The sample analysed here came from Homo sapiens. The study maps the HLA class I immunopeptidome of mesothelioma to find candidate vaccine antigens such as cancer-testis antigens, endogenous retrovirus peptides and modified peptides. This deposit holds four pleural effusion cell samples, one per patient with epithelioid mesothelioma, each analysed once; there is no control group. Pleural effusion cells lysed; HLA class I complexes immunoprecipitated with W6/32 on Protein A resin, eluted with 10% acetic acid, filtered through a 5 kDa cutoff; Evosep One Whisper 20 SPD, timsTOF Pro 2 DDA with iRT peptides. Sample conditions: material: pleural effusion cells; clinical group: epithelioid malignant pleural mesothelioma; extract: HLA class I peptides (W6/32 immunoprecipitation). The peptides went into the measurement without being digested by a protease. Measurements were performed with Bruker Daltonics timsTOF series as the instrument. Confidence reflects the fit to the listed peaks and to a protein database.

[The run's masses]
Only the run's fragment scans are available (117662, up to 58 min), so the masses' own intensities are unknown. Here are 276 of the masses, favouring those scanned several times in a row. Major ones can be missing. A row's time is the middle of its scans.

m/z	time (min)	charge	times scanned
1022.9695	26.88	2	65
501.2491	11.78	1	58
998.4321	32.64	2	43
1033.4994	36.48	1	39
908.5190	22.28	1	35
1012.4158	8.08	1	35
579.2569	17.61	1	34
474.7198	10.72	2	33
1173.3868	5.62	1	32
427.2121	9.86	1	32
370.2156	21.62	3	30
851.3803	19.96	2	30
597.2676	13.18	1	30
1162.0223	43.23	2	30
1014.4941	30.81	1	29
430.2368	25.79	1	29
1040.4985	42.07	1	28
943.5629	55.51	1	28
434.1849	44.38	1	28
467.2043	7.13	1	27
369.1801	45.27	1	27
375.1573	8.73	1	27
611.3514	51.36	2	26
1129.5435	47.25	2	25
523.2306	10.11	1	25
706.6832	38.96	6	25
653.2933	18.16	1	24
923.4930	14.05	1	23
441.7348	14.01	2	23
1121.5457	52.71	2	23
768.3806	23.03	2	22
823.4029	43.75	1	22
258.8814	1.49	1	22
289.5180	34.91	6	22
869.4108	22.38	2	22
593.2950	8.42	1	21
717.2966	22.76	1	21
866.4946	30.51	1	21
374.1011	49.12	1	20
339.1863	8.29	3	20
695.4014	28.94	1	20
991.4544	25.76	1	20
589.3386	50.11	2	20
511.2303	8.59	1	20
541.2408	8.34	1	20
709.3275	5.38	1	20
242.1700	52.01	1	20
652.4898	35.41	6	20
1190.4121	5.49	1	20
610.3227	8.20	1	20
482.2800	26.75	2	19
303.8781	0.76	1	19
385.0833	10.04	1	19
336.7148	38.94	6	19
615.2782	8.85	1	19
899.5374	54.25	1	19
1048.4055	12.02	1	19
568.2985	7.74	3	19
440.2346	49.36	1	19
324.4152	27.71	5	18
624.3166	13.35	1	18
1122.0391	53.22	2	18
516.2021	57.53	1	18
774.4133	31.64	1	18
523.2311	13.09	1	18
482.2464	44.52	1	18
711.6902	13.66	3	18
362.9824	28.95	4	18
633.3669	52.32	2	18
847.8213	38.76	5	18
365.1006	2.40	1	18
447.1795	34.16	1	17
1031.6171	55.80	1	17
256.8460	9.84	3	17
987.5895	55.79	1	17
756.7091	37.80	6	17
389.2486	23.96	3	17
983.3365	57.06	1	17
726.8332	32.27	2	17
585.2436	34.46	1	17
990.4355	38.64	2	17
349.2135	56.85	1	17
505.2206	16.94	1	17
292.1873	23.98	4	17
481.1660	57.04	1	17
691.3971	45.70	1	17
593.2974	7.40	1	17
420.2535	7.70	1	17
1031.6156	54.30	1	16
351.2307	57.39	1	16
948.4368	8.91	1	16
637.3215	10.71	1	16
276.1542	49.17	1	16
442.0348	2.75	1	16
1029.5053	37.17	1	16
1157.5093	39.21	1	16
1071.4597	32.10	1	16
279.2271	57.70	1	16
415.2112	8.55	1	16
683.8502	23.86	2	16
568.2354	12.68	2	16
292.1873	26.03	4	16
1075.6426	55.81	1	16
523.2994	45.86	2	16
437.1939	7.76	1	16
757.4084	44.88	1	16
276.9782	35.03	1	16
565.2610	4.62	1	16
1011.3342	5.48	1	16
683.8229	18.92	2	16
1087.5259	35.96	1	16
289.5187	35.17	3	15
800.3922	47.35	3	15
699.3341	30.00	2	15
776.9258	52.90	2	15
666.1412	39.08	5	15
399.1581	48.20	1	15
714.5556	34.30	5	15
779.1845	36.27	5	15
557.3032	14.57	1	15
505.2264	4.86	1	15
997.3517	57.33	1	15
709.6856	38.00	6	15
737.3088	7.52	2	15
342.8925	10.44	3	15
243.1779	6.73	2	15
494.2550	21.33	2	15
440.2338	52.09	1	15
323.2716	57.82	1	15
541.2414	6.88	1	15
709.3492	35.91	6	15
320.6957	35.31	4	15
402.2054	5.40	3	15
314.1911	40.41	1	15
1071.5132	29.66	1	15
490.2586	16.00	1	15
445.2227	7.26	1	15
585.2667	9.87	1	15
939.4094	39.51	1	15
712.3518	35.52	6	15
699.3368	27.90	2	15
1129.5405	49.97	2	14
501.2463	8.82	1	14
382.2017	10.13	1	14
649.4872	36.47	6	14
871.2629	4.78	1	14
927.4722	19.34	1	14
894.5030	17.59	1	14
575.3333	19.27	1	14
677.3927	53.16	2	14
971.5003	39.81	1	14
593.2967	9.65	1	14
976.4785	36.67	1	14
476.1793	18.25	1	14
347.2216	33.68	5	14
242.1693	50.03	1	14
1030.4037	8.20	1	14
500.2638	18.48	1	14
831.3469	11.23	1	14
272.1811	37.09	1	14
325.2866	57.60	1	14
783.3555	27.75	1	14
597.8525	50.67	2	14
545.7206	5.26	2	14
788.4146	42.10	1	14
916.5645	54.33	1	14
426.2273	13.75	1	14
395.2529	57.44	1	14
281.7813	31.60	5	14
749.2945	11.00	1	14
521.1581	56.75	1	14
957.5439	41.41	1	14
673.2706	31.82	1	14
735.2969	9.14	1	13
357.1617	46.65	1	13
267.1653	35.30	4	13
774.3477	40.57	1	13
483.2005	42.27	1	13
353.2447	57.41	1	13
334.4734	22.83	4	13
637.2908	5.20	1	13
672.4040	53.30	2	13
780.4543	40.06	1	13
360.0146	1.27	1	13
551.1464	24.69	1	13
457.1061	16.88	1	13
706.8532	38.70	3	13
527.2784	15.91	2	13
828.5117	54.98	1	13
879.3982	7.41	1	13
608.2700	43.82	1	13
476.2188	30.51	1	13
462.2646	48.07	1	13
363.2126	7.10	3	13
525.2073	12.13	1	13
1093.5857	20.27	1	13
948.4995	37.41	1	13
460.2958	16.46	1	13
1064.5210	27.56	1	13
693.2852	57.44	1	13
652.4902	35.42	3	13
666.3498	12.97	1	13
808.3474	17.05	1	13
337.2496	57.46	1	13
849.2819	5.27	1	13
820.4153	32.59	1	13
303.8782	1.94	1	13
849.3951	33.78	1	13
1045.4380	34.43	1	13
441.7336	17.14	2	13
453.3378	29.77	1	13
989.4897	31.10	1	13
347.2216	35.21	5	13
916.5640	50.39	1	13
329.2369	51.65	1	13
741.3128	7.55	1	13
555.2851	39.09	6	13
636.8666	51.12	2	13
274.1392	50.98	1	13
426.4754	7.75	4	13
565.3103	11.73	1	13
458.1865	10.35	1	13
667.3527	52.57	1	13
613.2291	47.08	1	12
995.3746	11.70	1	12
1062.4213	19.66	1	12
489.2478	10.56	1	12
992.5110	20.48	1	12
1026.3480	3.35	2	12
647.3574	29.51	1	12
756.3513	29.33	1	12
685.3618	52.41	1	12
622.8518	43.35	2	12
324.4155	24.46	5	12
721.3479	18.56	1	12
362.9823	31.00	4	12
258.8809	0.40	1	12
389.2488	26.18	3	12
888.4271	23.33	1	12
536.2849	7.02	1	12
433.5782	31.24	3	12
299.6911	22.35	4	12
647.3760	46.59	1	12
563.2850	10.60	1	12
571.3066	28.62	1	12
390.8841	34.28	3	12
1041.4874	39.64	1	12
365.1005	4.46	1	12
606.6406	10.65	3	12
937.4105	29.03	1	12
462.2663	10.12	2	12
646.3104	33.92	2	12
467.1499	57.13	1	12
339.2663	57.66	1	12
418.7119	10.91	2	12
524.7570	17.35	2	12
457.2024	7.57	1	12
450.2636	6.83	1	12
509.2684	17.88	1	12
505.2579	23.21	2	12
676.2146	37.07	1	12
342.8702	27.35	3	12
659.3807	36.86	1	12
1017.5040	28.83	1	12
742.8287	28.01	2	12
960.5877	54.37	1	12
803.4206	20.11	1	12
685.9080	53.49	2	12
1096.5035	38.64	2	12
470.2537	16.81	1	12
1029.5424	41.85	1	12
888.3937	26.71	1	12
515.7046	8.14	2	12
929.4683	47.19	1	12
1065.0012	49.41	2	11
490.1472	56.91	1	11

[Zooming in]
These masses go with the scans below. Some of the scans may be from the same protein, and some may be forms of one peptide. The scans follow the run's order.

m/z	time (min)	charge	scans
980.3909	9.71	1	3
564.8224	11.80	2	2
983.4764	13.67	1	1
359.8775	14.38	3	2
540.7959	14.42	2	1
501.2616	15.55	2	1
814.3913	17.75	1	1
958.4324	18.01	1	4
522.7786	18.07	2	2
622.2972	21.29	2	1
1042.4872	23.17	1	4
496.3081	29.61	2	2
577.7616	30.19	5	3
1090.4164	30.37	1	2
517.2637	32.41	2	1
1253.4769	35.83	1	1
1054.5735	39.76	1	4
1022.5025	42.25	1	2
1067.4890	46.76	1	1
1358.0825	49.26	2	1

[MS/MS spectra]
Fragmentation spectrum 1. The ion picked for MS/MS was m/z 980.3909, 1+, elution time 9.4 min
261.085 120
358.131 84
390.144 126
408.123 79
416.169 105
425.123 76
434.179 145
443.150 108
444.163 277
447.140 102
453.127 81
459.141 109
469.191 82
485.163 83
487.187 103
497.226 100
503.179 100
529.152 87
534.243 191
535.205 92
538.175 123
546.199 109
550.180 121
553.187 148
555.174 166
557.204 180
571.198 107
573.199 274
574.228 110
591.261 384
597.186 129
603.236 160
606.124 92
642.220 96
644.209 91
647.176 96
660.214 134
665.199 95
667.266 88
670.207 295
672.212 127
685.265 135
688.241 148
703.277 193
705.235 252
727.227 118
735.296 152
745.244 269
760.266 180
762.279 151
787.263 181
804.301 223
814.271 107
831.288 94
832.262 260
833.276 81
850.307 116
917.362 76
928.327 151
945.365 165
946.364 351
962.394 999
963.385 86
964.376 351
Sequence: MEESNNGSL
How sure: 99%
Source protein: Signal transducer and activator of transcription 3 (STAT3, P40763)
Fragment matches:
  591.261 y6
  261.085 b2
  705.235 b6
  574.228 y6-NH3
  703.277 y7-NH3
  459.141 b4-H2O
  832.262 b8-NH3
  833.276 b8-NH3 13C

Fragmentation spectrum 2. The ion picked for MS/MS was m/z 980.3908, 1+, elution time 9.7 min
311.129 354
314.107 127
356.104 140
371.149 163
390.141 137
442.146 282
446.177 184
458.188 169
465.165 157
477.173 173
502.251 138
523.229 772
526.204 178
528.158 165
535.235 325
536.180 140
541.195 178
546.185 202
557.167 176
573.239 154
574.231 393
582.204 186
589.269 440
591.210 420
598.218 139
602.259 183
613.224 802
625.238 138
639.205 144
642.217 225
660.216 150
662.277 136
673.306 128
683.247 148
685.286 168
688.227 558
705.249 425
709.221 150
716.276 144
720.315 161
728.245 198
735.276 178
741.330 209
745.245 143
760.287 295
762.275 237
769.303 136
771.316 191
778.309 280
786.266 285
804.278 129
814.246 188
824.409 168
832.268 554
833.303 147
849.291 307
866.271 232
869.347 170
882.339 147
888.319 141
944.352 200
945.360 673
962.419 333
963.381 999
Sequence: MEESNNGSL
How sure: 99%
Source protein: Signal transducer and activator of transcription 3 (STAT3, P40763)
Fragment matches:
  720.315 y7
  390.141 b3
  477.173 b4
  591.210 b5
  705.249 b6
  762.275 b7
  849.291 b8
  574.231 y6-NH3
  688.227 b6-NH3
  745.245 b7-NH3
  832.268 b8-NH3
  962.419 p-H2O
  963.381 p-NH3

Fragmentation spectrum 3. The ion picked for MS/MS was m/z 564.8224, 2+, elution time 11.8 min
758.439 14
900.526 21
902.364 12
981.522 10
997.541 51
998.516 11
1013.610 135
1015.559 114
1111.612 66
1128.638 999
Sequence: DVRKRVQDL
How sure: 90%
Source protein: Signal transducer and activator of transcription 3 (STAT3, P40763)
Fragment matches:
  758.439 y6
  1013.610 y8
  997.541 b8
  1128.638 p

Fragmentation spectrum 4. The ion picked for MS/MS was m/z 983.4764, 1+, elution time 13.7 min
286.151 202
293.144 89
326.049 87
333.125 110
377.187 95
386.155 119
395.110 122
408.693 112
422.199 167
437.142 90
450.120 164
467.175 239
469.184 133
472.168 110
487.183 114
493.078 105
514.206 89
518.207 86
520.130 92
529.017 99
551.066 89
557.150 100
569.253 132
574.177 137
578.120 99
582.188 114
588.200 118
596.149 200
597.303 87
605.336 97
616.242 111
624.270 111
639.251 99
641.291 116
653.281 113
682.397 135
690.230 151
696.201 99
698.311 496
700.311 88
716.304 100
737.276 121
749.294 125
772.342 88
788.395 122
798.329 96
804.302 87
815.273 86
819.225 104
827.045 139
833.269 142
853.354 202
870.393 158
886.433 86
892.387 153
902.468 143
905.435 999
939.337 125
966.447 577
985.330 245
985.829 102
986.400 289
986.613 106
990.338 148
Sequence: REGPEEPGL
How sure: 90%
Lower-ranked matches: LGSLYAMTQ 5%
Source protein: Protein FAM83H (FAM83H, Q6ZRV2)
Fragment matches for the first candidate:
  641.291 y6
  286.151 b2
  569.253 b5
  698.311 b6
  422.199 b4-H2O
  966.447 p-NH3

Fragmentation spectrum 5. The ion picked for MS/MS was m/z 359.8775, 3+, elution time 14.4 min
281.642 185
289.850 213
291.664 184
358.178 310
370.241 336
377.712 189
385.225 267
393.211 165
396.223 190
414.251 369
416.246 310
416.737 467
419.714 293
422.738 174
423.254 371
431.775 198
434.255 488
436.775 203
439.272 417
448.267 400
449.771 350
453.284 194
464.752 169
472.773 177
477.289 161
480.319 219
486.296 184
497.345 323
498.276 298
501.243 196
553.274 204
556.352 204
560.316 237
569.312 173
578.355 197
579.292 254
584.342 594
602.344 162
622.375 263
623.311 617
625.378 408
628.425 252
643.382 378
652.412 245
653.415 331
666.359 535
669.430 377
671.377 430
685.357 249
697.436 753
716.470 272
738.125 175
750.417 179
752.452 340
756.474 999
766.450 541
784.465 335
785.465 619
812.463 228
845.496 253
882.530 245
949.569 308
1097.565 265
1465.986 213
Sequence: no reliable match

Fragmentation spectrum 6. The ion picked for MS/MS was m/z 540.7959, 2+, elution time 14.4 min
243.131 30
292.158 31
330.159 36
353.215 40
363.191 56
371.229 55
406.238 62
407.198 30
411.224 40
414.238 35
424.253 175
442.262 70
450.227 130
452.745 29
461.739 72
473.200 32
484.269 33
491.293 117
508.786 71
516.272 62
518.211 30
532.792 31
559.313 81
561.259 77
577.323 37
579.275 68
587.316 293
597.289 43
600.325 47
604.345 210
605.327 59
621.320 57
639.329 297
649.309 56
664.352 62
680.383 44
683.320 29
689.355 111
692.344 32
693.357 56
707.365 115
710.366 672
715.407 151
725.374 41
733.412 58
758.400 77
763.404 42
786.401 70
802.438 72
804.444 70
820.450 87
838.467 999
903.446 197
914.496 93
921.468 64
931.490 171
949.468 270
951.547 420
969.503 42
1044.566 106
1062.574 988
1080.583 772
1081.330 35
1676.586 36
Sequence: ELKAYKSEL
How sure: 99%
Source protein: Apolipoprotein E (APOE, P02649)
Fragment matches:
  639.329 y5
  710.366 y6
  838.467 y7
  951.547 y8
  243.131 b2
  371.229 b3
  442.262 b4
  605.327 b5
  733.412 b6
  820.450 b7
  949.468 b8
  330.159 y3-H2O
  621.320 y5-H2O
  692.344 y6-H2O
  693.357 y6-NH3
  411.224 y7-NH3^2+
  353.215 b3-H2O
  424.253 b4-H2O
  587.316 b5-H2O
  715.407 b6-H2O
  802.438 b7-H2O
  931.490 b8-H2O
  577.323 a5
  1080.583 p
  292.158 internal-YK
  450.227 internal-AYKS
  491.293 internal-KAYK

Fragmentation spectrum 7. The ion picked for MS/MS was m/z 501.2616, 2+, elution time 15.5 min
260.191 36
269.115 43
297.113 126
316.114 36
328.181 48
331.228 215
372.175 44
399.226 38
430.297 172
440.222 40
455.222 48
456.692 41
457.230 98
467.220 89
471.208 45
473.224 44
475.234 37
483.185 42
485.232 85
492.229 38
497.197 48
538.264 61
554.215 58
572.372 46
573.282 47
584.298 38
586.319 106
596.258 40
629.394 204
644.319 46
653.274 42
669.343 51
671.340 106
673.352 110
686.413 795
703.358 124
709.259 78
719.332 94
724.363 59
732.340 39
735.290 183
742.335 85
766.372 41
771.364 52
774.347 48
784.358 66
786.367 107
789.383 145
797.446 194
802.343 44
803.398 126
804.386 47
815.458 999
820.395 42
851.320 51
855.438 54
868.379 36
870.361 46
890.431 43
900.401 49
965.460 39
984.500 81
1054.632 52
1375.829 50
Sequence: GEEGGAAVAKL
How sure: 99%
Source protein: Interleukin-17 receptor A (IL17RA, Q96F46)
Fragment matches:
  260.191 y2
  331.228 y3
  430.297 y4
  572.372 y6
  629.394 y7
  686.413 y8
  815.458 y9
  316.114 b3
  742.335 b9
  797.446 y9-H2O
  399.226 y9-H2O^2+
  483.185 b6-H2O
  554.215 b7-H2O
  653.274 b8-H2O

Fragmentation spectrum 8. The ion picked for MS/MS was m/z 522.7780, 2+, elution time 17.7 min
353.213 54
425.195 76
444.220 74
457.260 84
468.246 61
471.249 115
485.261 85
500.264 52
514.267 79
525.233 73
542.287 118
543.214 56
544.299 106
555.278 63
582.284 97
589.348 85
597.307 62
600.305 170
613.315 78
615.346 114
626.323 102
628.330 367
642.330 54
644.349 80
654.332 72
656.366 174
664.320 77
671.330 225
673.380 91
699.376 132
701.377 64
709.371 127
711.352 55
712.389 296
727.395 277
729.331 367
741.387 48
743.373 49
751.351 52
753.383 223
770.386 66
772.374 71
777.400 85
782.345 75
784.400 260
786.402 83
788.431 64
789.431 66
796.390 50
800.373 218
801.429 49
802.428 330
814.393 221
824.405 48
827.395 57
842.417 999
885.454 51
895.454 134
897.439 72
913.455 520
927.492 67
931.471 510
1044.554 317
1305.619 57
Sequence: IEEKGAVDAL
How sure: 99%
Source protein: ATP-dependent RNA helicase DDX50 (DDX50, Q9BQ39)
Fragment matches:
  673.380 y7
  802.428 y8
  931.471 y9
  500.264 b4
  628.330 b6
  727.395 b7
  842.417 b8
  913.455 b9
  656.366 y7-NH3
  784.400 y8-H2O
  709.371 b7-H2O
  824.405 b8-H2O
  895.454 b9-H2O
  885.454 a9
  514.267 p-NH3^2+
  1044.554 p

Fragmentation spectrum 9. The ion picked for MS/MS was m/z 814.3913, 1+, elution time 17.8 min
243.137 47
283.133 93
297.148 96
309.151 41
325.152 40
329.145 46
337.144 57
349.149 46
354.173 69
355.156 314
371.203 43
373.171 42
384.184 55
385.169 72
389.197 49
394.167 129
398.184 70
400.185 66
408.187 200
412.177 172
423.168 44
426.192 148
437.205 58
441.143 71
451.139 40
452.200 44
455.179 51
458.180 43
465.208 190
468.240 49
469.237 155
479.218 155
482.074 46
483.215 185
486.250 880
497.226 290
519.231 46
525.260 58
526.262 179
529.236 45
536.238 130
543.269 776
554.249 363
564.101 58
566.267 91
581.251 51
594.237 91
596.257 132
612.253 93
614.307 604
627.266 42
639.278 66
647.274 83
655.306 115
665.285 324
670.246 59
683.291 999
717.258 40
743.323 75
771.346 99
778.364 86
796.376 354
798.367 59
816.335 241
Sequence: AEAGPAGEL
How sure: 99%
Source protein: Protein FAM83H (FAM83H, Q6ZRV2)
Fragment matches:
  389.197 y4
  486.250 y5
  543.269 y6
  614.307 y7
  329.145 b4
  426.192 b5
  497.226 b6
  554.249 b7
  683.291 b8
  468.240 y5-H2O
  525.260 y6-H2O
  408.187 b5-H2O
  479.218 b6-H2O
  536.238 b7-H2O
  665.285 b8-H2O
  469.237 a6
  526.262 a7
  796.376 p-H2O
  283.133 internal-GPAG
  297.148 internal-AGPA
  355.156 internal-EAGP

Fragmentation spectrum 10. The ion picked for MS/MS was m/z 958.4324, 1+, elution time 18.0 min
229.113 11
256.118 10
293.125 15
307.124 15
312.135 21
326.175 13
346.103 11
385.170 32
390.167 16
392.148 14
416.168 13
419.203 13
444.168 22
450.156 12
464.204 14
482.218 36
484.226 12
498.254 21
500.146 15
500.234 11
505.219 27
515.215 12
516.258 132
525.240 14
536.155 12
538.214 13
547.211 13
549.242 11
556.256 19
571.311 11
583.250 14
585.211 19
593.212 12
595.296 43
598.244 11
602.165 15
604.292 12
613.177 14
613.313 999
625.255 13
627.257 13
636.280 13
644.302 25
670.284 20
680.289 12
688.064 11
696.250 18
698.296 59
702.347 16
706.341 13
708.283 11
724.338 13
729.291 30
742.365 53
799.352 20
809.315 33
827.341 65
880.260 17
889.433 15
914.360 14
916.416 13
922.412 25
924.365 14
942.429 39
Sequence: SEEPPGTEL
How sure: 99%
Source protein: Selenocysteine insertion sequence-binding protein 2 (SECISBP2, Q96T21)
Fragment matches:
  419.203 y4
  516.258 y5
  613.313 y6
  742.365 y7
  698.296 b7
  827.341 b8
  498.254 y5-H2O
  595.296 y6-H2O
  724.338 y7-H2O
  680.289 b7-H2O
  809.315 b8-H2O
  799.352 a8
  385.170 internal-PGTE
  482.218 internal-PPGTE

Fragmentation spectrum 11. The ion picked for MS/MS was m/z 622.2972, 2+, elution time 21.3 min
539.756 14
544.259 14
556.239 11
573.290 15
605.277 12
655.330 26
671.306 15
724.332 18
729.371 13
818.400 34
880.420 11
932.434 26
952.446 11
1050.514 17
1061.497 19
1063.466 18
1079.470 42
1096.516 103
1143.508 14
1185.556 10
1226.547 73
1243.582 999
Sequence: unassigned

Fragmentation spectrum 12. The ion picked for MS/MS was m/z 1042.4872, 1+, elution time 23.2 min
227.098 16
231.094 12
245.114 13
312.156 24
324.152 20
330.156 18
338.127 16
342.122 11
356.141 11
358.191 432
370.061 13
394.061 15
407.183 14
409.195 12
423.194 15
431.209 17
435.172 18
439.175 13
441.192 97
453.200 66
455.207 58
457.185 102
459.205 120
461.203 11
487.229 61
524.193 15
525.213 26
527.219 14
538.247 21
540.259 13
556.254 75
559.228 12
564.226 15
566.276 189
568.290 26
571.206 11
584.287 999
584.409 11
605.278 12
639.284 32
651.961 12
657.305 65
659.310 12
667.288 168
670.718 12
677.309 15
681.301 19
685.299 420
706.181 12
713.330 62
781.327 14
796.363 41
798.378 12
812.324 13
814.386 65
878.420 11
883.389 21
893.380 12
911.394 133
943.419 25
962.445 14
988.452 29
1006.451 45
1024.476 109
Sequence: VETEPEPEL
How sure: 99%
Source protein: Apolipoprotein E (APOE, P02649)
Fragment matches:
  358.191 y3
  487.229 y4
  584.287 y5
  713.330 y6
  814.386 y7
  943.419 y8
  459.205 b4
  556.254 b5
  685.299 b6
  911.394 b8
  566.276 y5-H2O
  796.363 y7-H2O
  441.192 b4-H2O
  538.247 b5-H2O
  667.288 b6-H2O
  893.380 b8-H2O
  431.209 a4
  657.305 a6
  883.389 a8
  1024.476 p-H2O
  227.098 internal-EP
  231.094 internal-ET
  324.152 internal-PEP
  338.127 internal-EPE-H2O
  356.141 internal-EPE
  453.200 internal-EPEP
  457.185 internal-ETEP

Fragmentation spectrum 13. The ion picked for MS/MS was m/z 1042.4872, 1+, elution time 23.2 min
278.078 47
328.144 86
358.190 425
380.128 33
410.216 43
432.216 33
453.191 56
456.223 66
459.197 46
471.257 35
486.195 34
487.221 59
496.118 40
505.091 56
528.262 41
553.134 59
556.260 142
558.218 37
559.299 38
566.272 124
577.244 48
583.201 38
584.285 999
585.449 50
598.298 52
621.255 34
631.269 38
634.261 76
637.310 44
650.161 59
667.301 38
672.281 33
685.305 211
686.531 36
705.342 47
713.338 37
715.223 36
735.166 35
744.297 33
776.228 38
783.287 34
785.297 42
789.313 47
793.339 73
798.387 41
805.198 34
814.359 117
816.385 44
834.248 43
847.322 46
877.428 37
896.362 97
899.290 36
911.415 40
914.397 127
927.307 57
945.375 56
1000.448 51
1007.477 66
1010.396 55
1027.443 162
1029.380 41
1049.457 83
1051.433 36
Same precursor as scan 12 and at about the same time. Recurring here: scan 12's b4, b5, b6, b8, y3, y4, y5 and y6.
Sequence: VETEPEPEL
How sure: 99%
Source protein: Apolipoprotein E (APOE, P02649)
Fragment matches:
  358.190 y3
  487.221 y4
  584.285 y5
  713.338 y6
  814.359 y7
  459.197 b4
  556.260 b5
  685.305 b6
  911.415 b8
  566.272 y5-H2O
  667.301 b6-H2O
  528.262 a5
  328.144 internal-TEP
  453.191 internal-EPEP

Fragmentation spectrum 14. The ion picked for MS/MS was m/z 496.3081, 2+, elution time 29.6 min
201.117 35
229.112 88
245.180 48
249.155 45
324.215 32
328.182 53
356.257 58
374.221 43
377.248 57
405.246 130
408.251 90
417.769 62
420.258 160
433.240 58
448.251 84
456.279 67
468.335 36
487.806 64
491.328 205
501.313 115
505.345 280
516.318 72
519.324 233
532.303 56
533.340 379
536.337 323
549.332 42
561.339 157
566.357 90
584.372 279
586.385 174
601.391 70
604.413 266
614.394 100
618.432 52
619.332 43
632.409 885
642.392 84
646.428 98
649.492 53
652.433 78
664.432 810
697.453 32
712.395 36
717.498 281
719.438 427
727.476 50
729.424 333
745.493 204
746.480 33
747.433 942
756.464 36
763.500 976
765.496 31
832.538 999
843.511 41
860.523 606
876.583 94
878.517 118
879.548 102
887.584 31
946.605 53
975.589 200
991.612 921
Sequence: DLVKKYIL
How sure: 99%
Source protein: Signal transducer and activator of transcription 3 (STAT3, P40763)
Fragment matches:
  245.180 y2
  408.251 y3
  536.337 y4
  664.432 y5
  763.500 y6
  876.583 y7
  229.112 b2
  328.182 b3
  456.279 b4
  584.372 b5
  747.433 b6
  374.221 b6^2+
  860.523 b7
  519.324 y4-NH3
  324.215 y5-NH3^2+
  746.480 y6-NH3
  566.357 b5-H2O
  729.424 b6-H2O
  201.117 a2
  719.438 a6
  487.806 p-NH3^2+
  991.612 p
  356.257 internal-VKK
  405.246 internal-KYI
  420.258 internal-KKY
  533.340 internal-KKYI

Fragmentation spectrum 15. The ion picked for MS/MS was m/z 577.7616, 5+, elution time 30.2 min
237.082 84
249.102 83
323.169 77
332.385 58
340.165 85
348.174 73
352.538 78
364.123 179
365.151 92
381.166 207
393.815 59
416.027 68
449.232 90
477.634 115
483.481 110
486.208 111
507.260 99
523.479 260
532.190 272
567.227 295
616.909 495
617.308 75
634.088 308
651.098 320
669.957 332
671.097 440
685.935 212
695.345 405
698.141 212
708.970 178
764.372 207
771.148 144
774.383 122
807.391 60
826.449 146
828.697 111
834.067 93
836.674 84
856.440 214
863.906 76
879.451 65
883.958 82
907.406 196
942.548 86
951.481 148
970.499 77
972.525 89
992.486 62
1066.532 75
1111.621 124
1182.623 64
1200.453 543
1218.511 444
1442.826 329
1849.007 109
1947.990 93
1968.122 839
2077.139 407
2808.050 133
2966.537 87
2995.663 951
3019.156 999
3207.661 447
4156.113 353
Sequence: unassigned

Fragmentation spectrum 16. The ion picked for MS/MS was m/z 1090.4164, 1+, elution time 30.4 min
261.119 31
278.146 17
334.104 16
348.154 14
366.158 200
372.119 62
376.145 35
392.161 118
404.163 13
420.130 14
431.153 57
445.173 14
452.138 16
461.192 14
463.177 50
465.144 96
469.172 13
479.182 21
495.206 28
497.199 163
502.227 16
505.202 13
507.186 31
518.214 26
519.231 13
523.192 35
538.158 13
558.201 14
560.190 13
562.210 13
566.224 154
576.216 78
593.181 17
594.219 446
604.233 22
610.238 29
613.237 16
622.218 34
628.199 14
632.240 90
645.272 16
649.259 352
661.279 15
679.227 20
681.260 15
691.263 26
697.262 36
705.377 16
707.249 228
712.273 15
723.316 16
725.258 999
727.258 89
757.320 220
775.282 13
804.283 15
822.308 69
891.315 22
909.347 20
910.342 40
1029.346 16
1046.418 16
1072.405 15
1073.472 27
Sequence: MSDPYMPSY
How sure: 99%
Source protein: YTH domain-containing family protein 3 (YTHDF3, Q7Z739)
Fragment matches:
  366.158 y3
  497.199 y4
  757.320 y6
  334.104 b3
  431.153 b4
  594.219 b5
  725.258 b6
  822.308 b7
  909.347 b8
  348.154 y3-H2O
  479.182 y4-H2O
  576.216 b5-H2O
  707.249 b6-H2O
  804.283 b7-H2O
  891.315 b8-H2O
  566.224 a5
  697.262 a6
  1072.405 p-H2O
  261.119 internal-PY
  376.145 internal-DPY
  392.161 internal-PYM
  463.177 internal-SDPY
  507.186 internal-DPYM

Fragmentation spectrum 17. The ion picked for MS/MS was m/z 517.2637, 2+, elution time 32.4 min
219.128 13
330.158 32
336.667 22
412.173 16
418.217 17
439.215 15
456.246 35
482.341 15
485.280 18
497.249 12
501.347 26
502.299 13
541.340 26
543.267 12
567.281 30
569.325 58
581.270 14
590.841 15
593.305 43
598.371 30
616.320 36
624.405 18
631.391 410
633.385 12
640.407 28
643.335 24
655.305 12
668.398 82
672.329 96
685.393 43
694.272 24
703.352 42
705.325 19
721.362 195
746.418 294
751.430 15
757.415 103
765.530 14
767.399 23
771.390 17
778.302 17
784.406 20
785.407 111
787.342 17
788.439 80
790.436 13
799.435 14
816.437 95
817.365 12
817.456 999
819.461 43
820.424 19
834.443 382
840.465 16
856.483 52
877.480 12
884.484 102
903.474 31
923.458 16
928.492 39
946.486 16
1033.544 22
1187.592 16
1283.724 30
Sequence: SEADLRIVM
How sure: 99%
Source protein: Rho GTPase-activating protein 5 (ARHGAP5, Q13017)
Fragment matches:
  631.391 y5
  746.418 y6
  817.456 y7
  946.486 y8
  672.329 b6
  336.667 b6^2+
  785.407 b7
  884.484 b8
  799.435 y7-H2O
  928.492 y8-H2O
  655.305 b6-NH3
  767.399 b7-H2O
  757.415 a7
  856.483 a8
  482.341 internal-LRIV

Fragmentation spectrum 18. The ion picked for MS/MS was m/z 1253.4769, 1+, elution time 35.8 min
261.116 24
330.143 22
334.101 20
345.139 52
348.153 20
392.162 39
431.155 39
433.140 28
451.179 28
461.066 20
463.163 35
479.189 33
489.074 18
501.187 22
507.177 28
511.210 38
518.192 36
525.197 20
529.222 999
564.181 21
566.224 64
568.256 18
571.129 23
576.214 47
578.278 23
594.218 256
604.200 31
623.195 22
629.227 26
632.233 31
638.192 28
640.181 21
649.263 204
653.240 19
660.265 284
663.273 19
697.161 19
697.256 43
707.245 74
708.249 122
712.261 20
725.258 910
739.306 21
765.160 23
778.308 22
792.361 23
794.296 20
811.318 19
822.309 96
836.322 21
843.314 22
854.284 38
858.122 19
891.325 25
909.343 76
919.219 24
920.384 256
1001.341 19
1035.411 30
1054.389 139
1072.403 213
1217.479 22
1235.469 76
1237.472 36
Against scan 16, this peptide measures about 163.06 Da heavier. The peaks in common include scan 16's b3, b4, b5, b6, b7 and b8. Moved by the same mass: that scan's y3 to 529.222 (y4 here), y4 to 660.265 (y5 here), y6 to 920.384 (y7 here).
Sequence: MSDPYMPSYY
How sure: 99%
Source protein: YTH domain-containing family protein 3 (YTHDF3, Q7Z739)
Fragment matches:
  345.139 y2
  529.222 y4
  660.265 y5
  920.384 y7
  1035.411 y8
  334.101 b3
  431.155 b4
  594.218 b5
  725.258 b6
  822.309 b7
  909.343 b8
  1072.403 b9
  511.210 y4-H2O
  576.214 b5-H2O
  707.245 b6-H2O
  891.325 b8-H2O
  1054.389 b9-H2O
  566.224 a5
  697.256 a6
  1235.469 p-H2O
  330.143 internal-PSY-H2O
  348.153 internal-PSY
  392.162 internal-PYM
  479.189 internal-YMPS
  739.306 internal-PYMPSY

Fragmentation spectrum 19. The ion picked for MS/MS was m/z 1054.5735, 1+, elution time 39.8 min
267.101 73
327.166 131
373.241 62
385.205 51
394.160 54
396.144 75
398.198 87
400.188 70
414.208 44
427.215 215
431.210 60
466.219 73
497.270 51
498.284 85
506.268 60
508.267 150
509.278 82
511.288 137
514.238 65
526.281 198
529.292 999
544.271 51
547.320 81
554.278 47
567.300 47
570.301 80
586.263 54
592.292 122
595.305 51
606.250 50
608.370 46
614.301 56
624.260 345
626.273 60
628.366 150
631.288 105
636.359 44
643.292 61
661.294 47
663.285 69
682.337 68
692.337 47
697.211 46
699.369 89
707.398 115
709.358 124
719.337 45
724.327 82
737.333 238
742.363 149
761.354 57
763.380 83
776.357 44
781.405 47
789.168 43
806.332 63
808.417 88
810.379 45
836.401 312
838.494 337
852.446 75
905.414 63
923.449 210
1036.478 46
Sequence: SEPLVPSAAAL
How sure: 99%
Source protein: Protein FAM83H (FAM83H, Q6ZRV2)
Fragment matches:
  529.292 y6
  628.366 y7
  838.494 y9
  427.215 b4
  526.281 b5
  781.405 b8
  852.446 b9
  511.288 y6-H2O
  508.267 b5-H2O
  763.380 b8-H2O
  498.284 a5
  327.166 internal-PSAA
  398.198 internal-PSAAA
  509.278 b5-H2O 13C

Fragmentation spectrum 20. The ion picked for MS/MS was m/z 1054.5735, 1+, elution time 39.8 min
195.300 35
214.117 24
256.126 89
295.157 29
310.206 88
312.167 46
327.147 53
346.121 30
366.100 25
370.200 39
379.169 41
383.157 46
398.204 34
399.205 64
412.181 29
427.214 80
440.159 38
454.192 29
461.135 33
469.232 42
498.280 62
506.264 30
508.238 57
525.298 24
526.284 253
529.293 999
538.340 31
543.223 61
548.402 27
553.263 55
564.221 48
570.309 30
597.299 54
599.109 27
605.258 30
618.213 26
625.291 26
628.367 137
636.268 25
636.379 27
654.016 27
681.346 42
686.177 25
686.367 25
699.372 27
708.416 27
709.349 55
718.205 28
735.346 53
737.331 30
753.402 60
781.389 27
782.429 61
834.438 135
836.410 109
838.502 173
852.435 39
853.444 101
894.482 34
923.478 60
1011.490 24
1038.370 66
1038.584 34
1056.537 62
Same precursor as scan 19 and at about the same time. Shared peaks include that scan's b4, b5, b8, b9, y6, y7 and y9.
Sequence: SEPLVPSAAAL
How sure: 99%
Source protein: Protein FAM83H (FAM83H, Q6ZRV2)
Fragment matches:
  529.293 y6
  628.367 y7
  838.502 y9
  427.214 b4
  526.284 b5
  781.389 b8
  852.435 b9
  923.478 b10
  834.438 b9-H2O
  753.402 a8
  214.117 internal-AAA
  256.126 internal-PSA
  310.206 internal-PLV
  398.204 internal-PSAAA

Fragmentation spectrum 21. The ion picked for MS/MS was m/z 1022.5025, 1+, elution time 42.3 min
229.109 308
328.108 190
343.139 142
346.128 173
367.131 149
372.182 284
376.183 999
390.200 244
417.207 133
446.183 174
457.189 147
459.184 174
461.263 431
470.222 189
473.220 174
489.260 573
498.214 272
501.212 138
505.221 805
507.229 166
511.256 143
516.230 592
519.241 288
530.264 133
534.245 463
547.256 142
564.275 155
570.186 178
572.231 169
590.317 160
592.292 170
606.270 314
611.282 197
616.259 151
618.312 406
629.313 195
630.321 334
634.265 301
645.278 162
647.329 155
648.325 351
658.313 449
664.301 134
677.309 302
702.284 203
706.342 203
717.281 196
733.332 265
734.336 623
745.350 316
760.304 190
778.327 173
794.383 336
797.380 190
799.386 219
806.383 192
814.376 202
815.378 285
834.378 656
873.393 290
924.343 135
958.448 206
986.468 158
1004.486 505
Sequence: VEFIEDTGL
How sure: 99%
Source protein: Rho GTPase-activating protein 5 (ARHGAP5, Q13017)
Fragment matches:
  534.245 y5
  647.329 y6
  794.383 y7
  229.109 b2
  376.183 b3
  489.260 b4
  618.312 b5
  733.332 b6
  834.378 b7
  516.230 y5-H2O
  629.313 y6-H2O
  873.393 b8-H2O
  590.317 a5
  806.383 a7
  1004.486 p-H2O
  372.182 internal-EFI-H2O
  390.200 internal-EFI
  505.221 internal-FIED
  519.241 internal-EFIE

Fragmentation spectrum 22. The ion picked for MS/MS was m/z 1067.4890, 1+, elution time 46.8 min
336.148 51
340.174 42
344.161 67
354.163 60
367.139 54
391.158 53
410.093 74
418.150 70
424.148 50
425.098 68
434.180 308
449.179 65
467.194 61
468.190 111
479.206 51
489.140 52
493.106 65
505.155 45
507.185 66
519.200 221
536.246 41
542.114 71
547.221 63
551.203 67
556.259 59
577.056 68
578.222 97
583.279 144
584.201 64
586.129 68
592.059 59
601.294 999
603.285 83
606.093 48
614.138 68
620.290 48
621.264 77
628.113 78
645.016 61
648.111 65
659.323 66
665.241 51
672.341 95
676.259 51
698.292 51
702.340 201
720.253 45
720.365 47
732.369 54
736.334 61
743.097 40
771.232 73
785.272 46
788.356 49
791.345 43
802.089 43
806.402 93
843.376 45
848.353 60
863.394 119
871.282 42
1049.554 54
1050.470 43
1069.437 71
Sequence: AMYTPIEGW
How sure: 95%
Source protein: Potassium channel subfamily K member 13 (KCNK13, Q9HB14)
Fragment matches:
  391.158 y3
  601.294 y5
  702.340 y6
  467.194 b4
  863.394 b8
  583.279 y5-H2O
  449.179 b4-H2O
  659.323 b6-H2O
  788.356 b7-H2O
  1050.470 p-NH3

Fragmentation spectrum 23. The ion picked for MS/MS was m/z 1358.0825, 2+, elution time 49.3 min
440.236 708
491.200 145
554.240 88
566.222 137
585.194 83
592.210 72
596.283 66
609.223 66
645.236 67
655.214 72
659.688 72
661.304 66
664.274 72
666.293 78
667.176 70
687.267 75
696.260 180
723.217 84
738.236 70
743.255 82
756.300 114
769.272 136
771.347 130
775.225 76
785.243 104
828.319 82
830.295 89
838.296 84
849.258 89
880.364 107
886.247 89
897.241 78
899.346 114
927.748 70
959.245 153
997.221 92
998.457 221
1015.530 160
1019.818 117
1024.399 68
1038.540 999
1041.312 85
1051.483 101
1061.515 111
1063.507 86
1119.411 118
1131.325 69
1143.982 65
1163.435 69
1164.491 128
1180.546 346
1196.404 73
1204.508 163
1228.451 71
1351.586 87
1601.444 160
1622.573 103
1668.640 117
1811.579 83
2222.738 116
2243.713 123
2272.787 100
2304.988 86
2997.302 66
Sequence: no peptide assigned

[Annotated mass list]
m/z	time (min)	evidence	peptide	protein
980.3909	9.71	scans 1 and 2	MEESNNGSL	STAT3
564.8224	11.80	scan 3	DVRKRVQDL	STAT3
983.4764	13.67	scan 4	REGPEEPGL	FAM83H
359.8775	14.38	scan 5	unlabelled	-
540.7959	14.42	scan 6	ELKAYKSEL	APOE
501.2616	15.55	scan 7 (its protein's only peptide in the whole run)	GEEGGAAVAKL	IL17RA (rests on one peptide)
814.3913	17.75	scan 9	AEAGPAGEL	FAM83H
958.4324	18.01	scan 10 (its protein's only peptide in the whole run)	SEEPPGTEL	SECISBP2 (rests on one peptide)
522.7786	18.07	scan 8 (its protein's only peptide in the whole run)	IEEKGAVDAL	DDX50 (rests on one peptide)
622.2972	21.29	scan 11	unlabelled	-
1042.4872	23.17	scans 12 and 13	VETEPEPEL	APOE
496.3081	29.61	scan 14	DLVKKYIL	STAT3
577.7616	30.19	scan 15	unlabelled	-
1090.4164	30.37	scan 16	MSDPYMPSY	YTHDF3
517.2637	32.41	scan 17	SEADLRIVM	ARHGAP5
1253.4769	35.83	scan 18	MSDPYMPSYY	YTHDF3
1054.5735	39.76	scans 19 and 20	SEPLVPSAAAL	FAM83H
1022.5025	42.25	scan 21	VEFIEDTGL	ARHGAP5
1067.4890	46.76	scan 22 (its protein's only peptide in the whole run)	AMYTPIEGW	KCNK13 (rests on one peptide)
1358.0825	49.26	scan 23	unlabelled	-

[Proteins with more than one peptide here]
- Scans 1, 2, 3 and 14: 3 peptides of Signal transducer and activator of transcription 3 (STAT3, P40763). These scans cover residues 150-158, 396-404 and 570-577 of its 770 residues.
- Scans 4, 9, 19 and 20: 3 peptides of Protein FAM83H (FAM83H, Q6ZRV2). These scans cover residues 281-291, 382-390 and 654-662 of its 1179 residues.
- Scans 6, 12 and 13: 2 peptides of Apolipoprotein E (APOE, P02649). These scans cover residues 24-32 and 88-96 of its 317 residues.
- Scans 16 and 18: 2 peptides of YTH domain-containing family protein 3 (YTHDF3, Q7Z739). These scans cover residues 52-61 of its 585 residues.
- Scans 17 and 21: 2 peptides of Rho GTPase-activating protein 5 (ARHGAP5, Q13017). These scans cover residues 774-782 and 1282-1290 of its 1502 residues.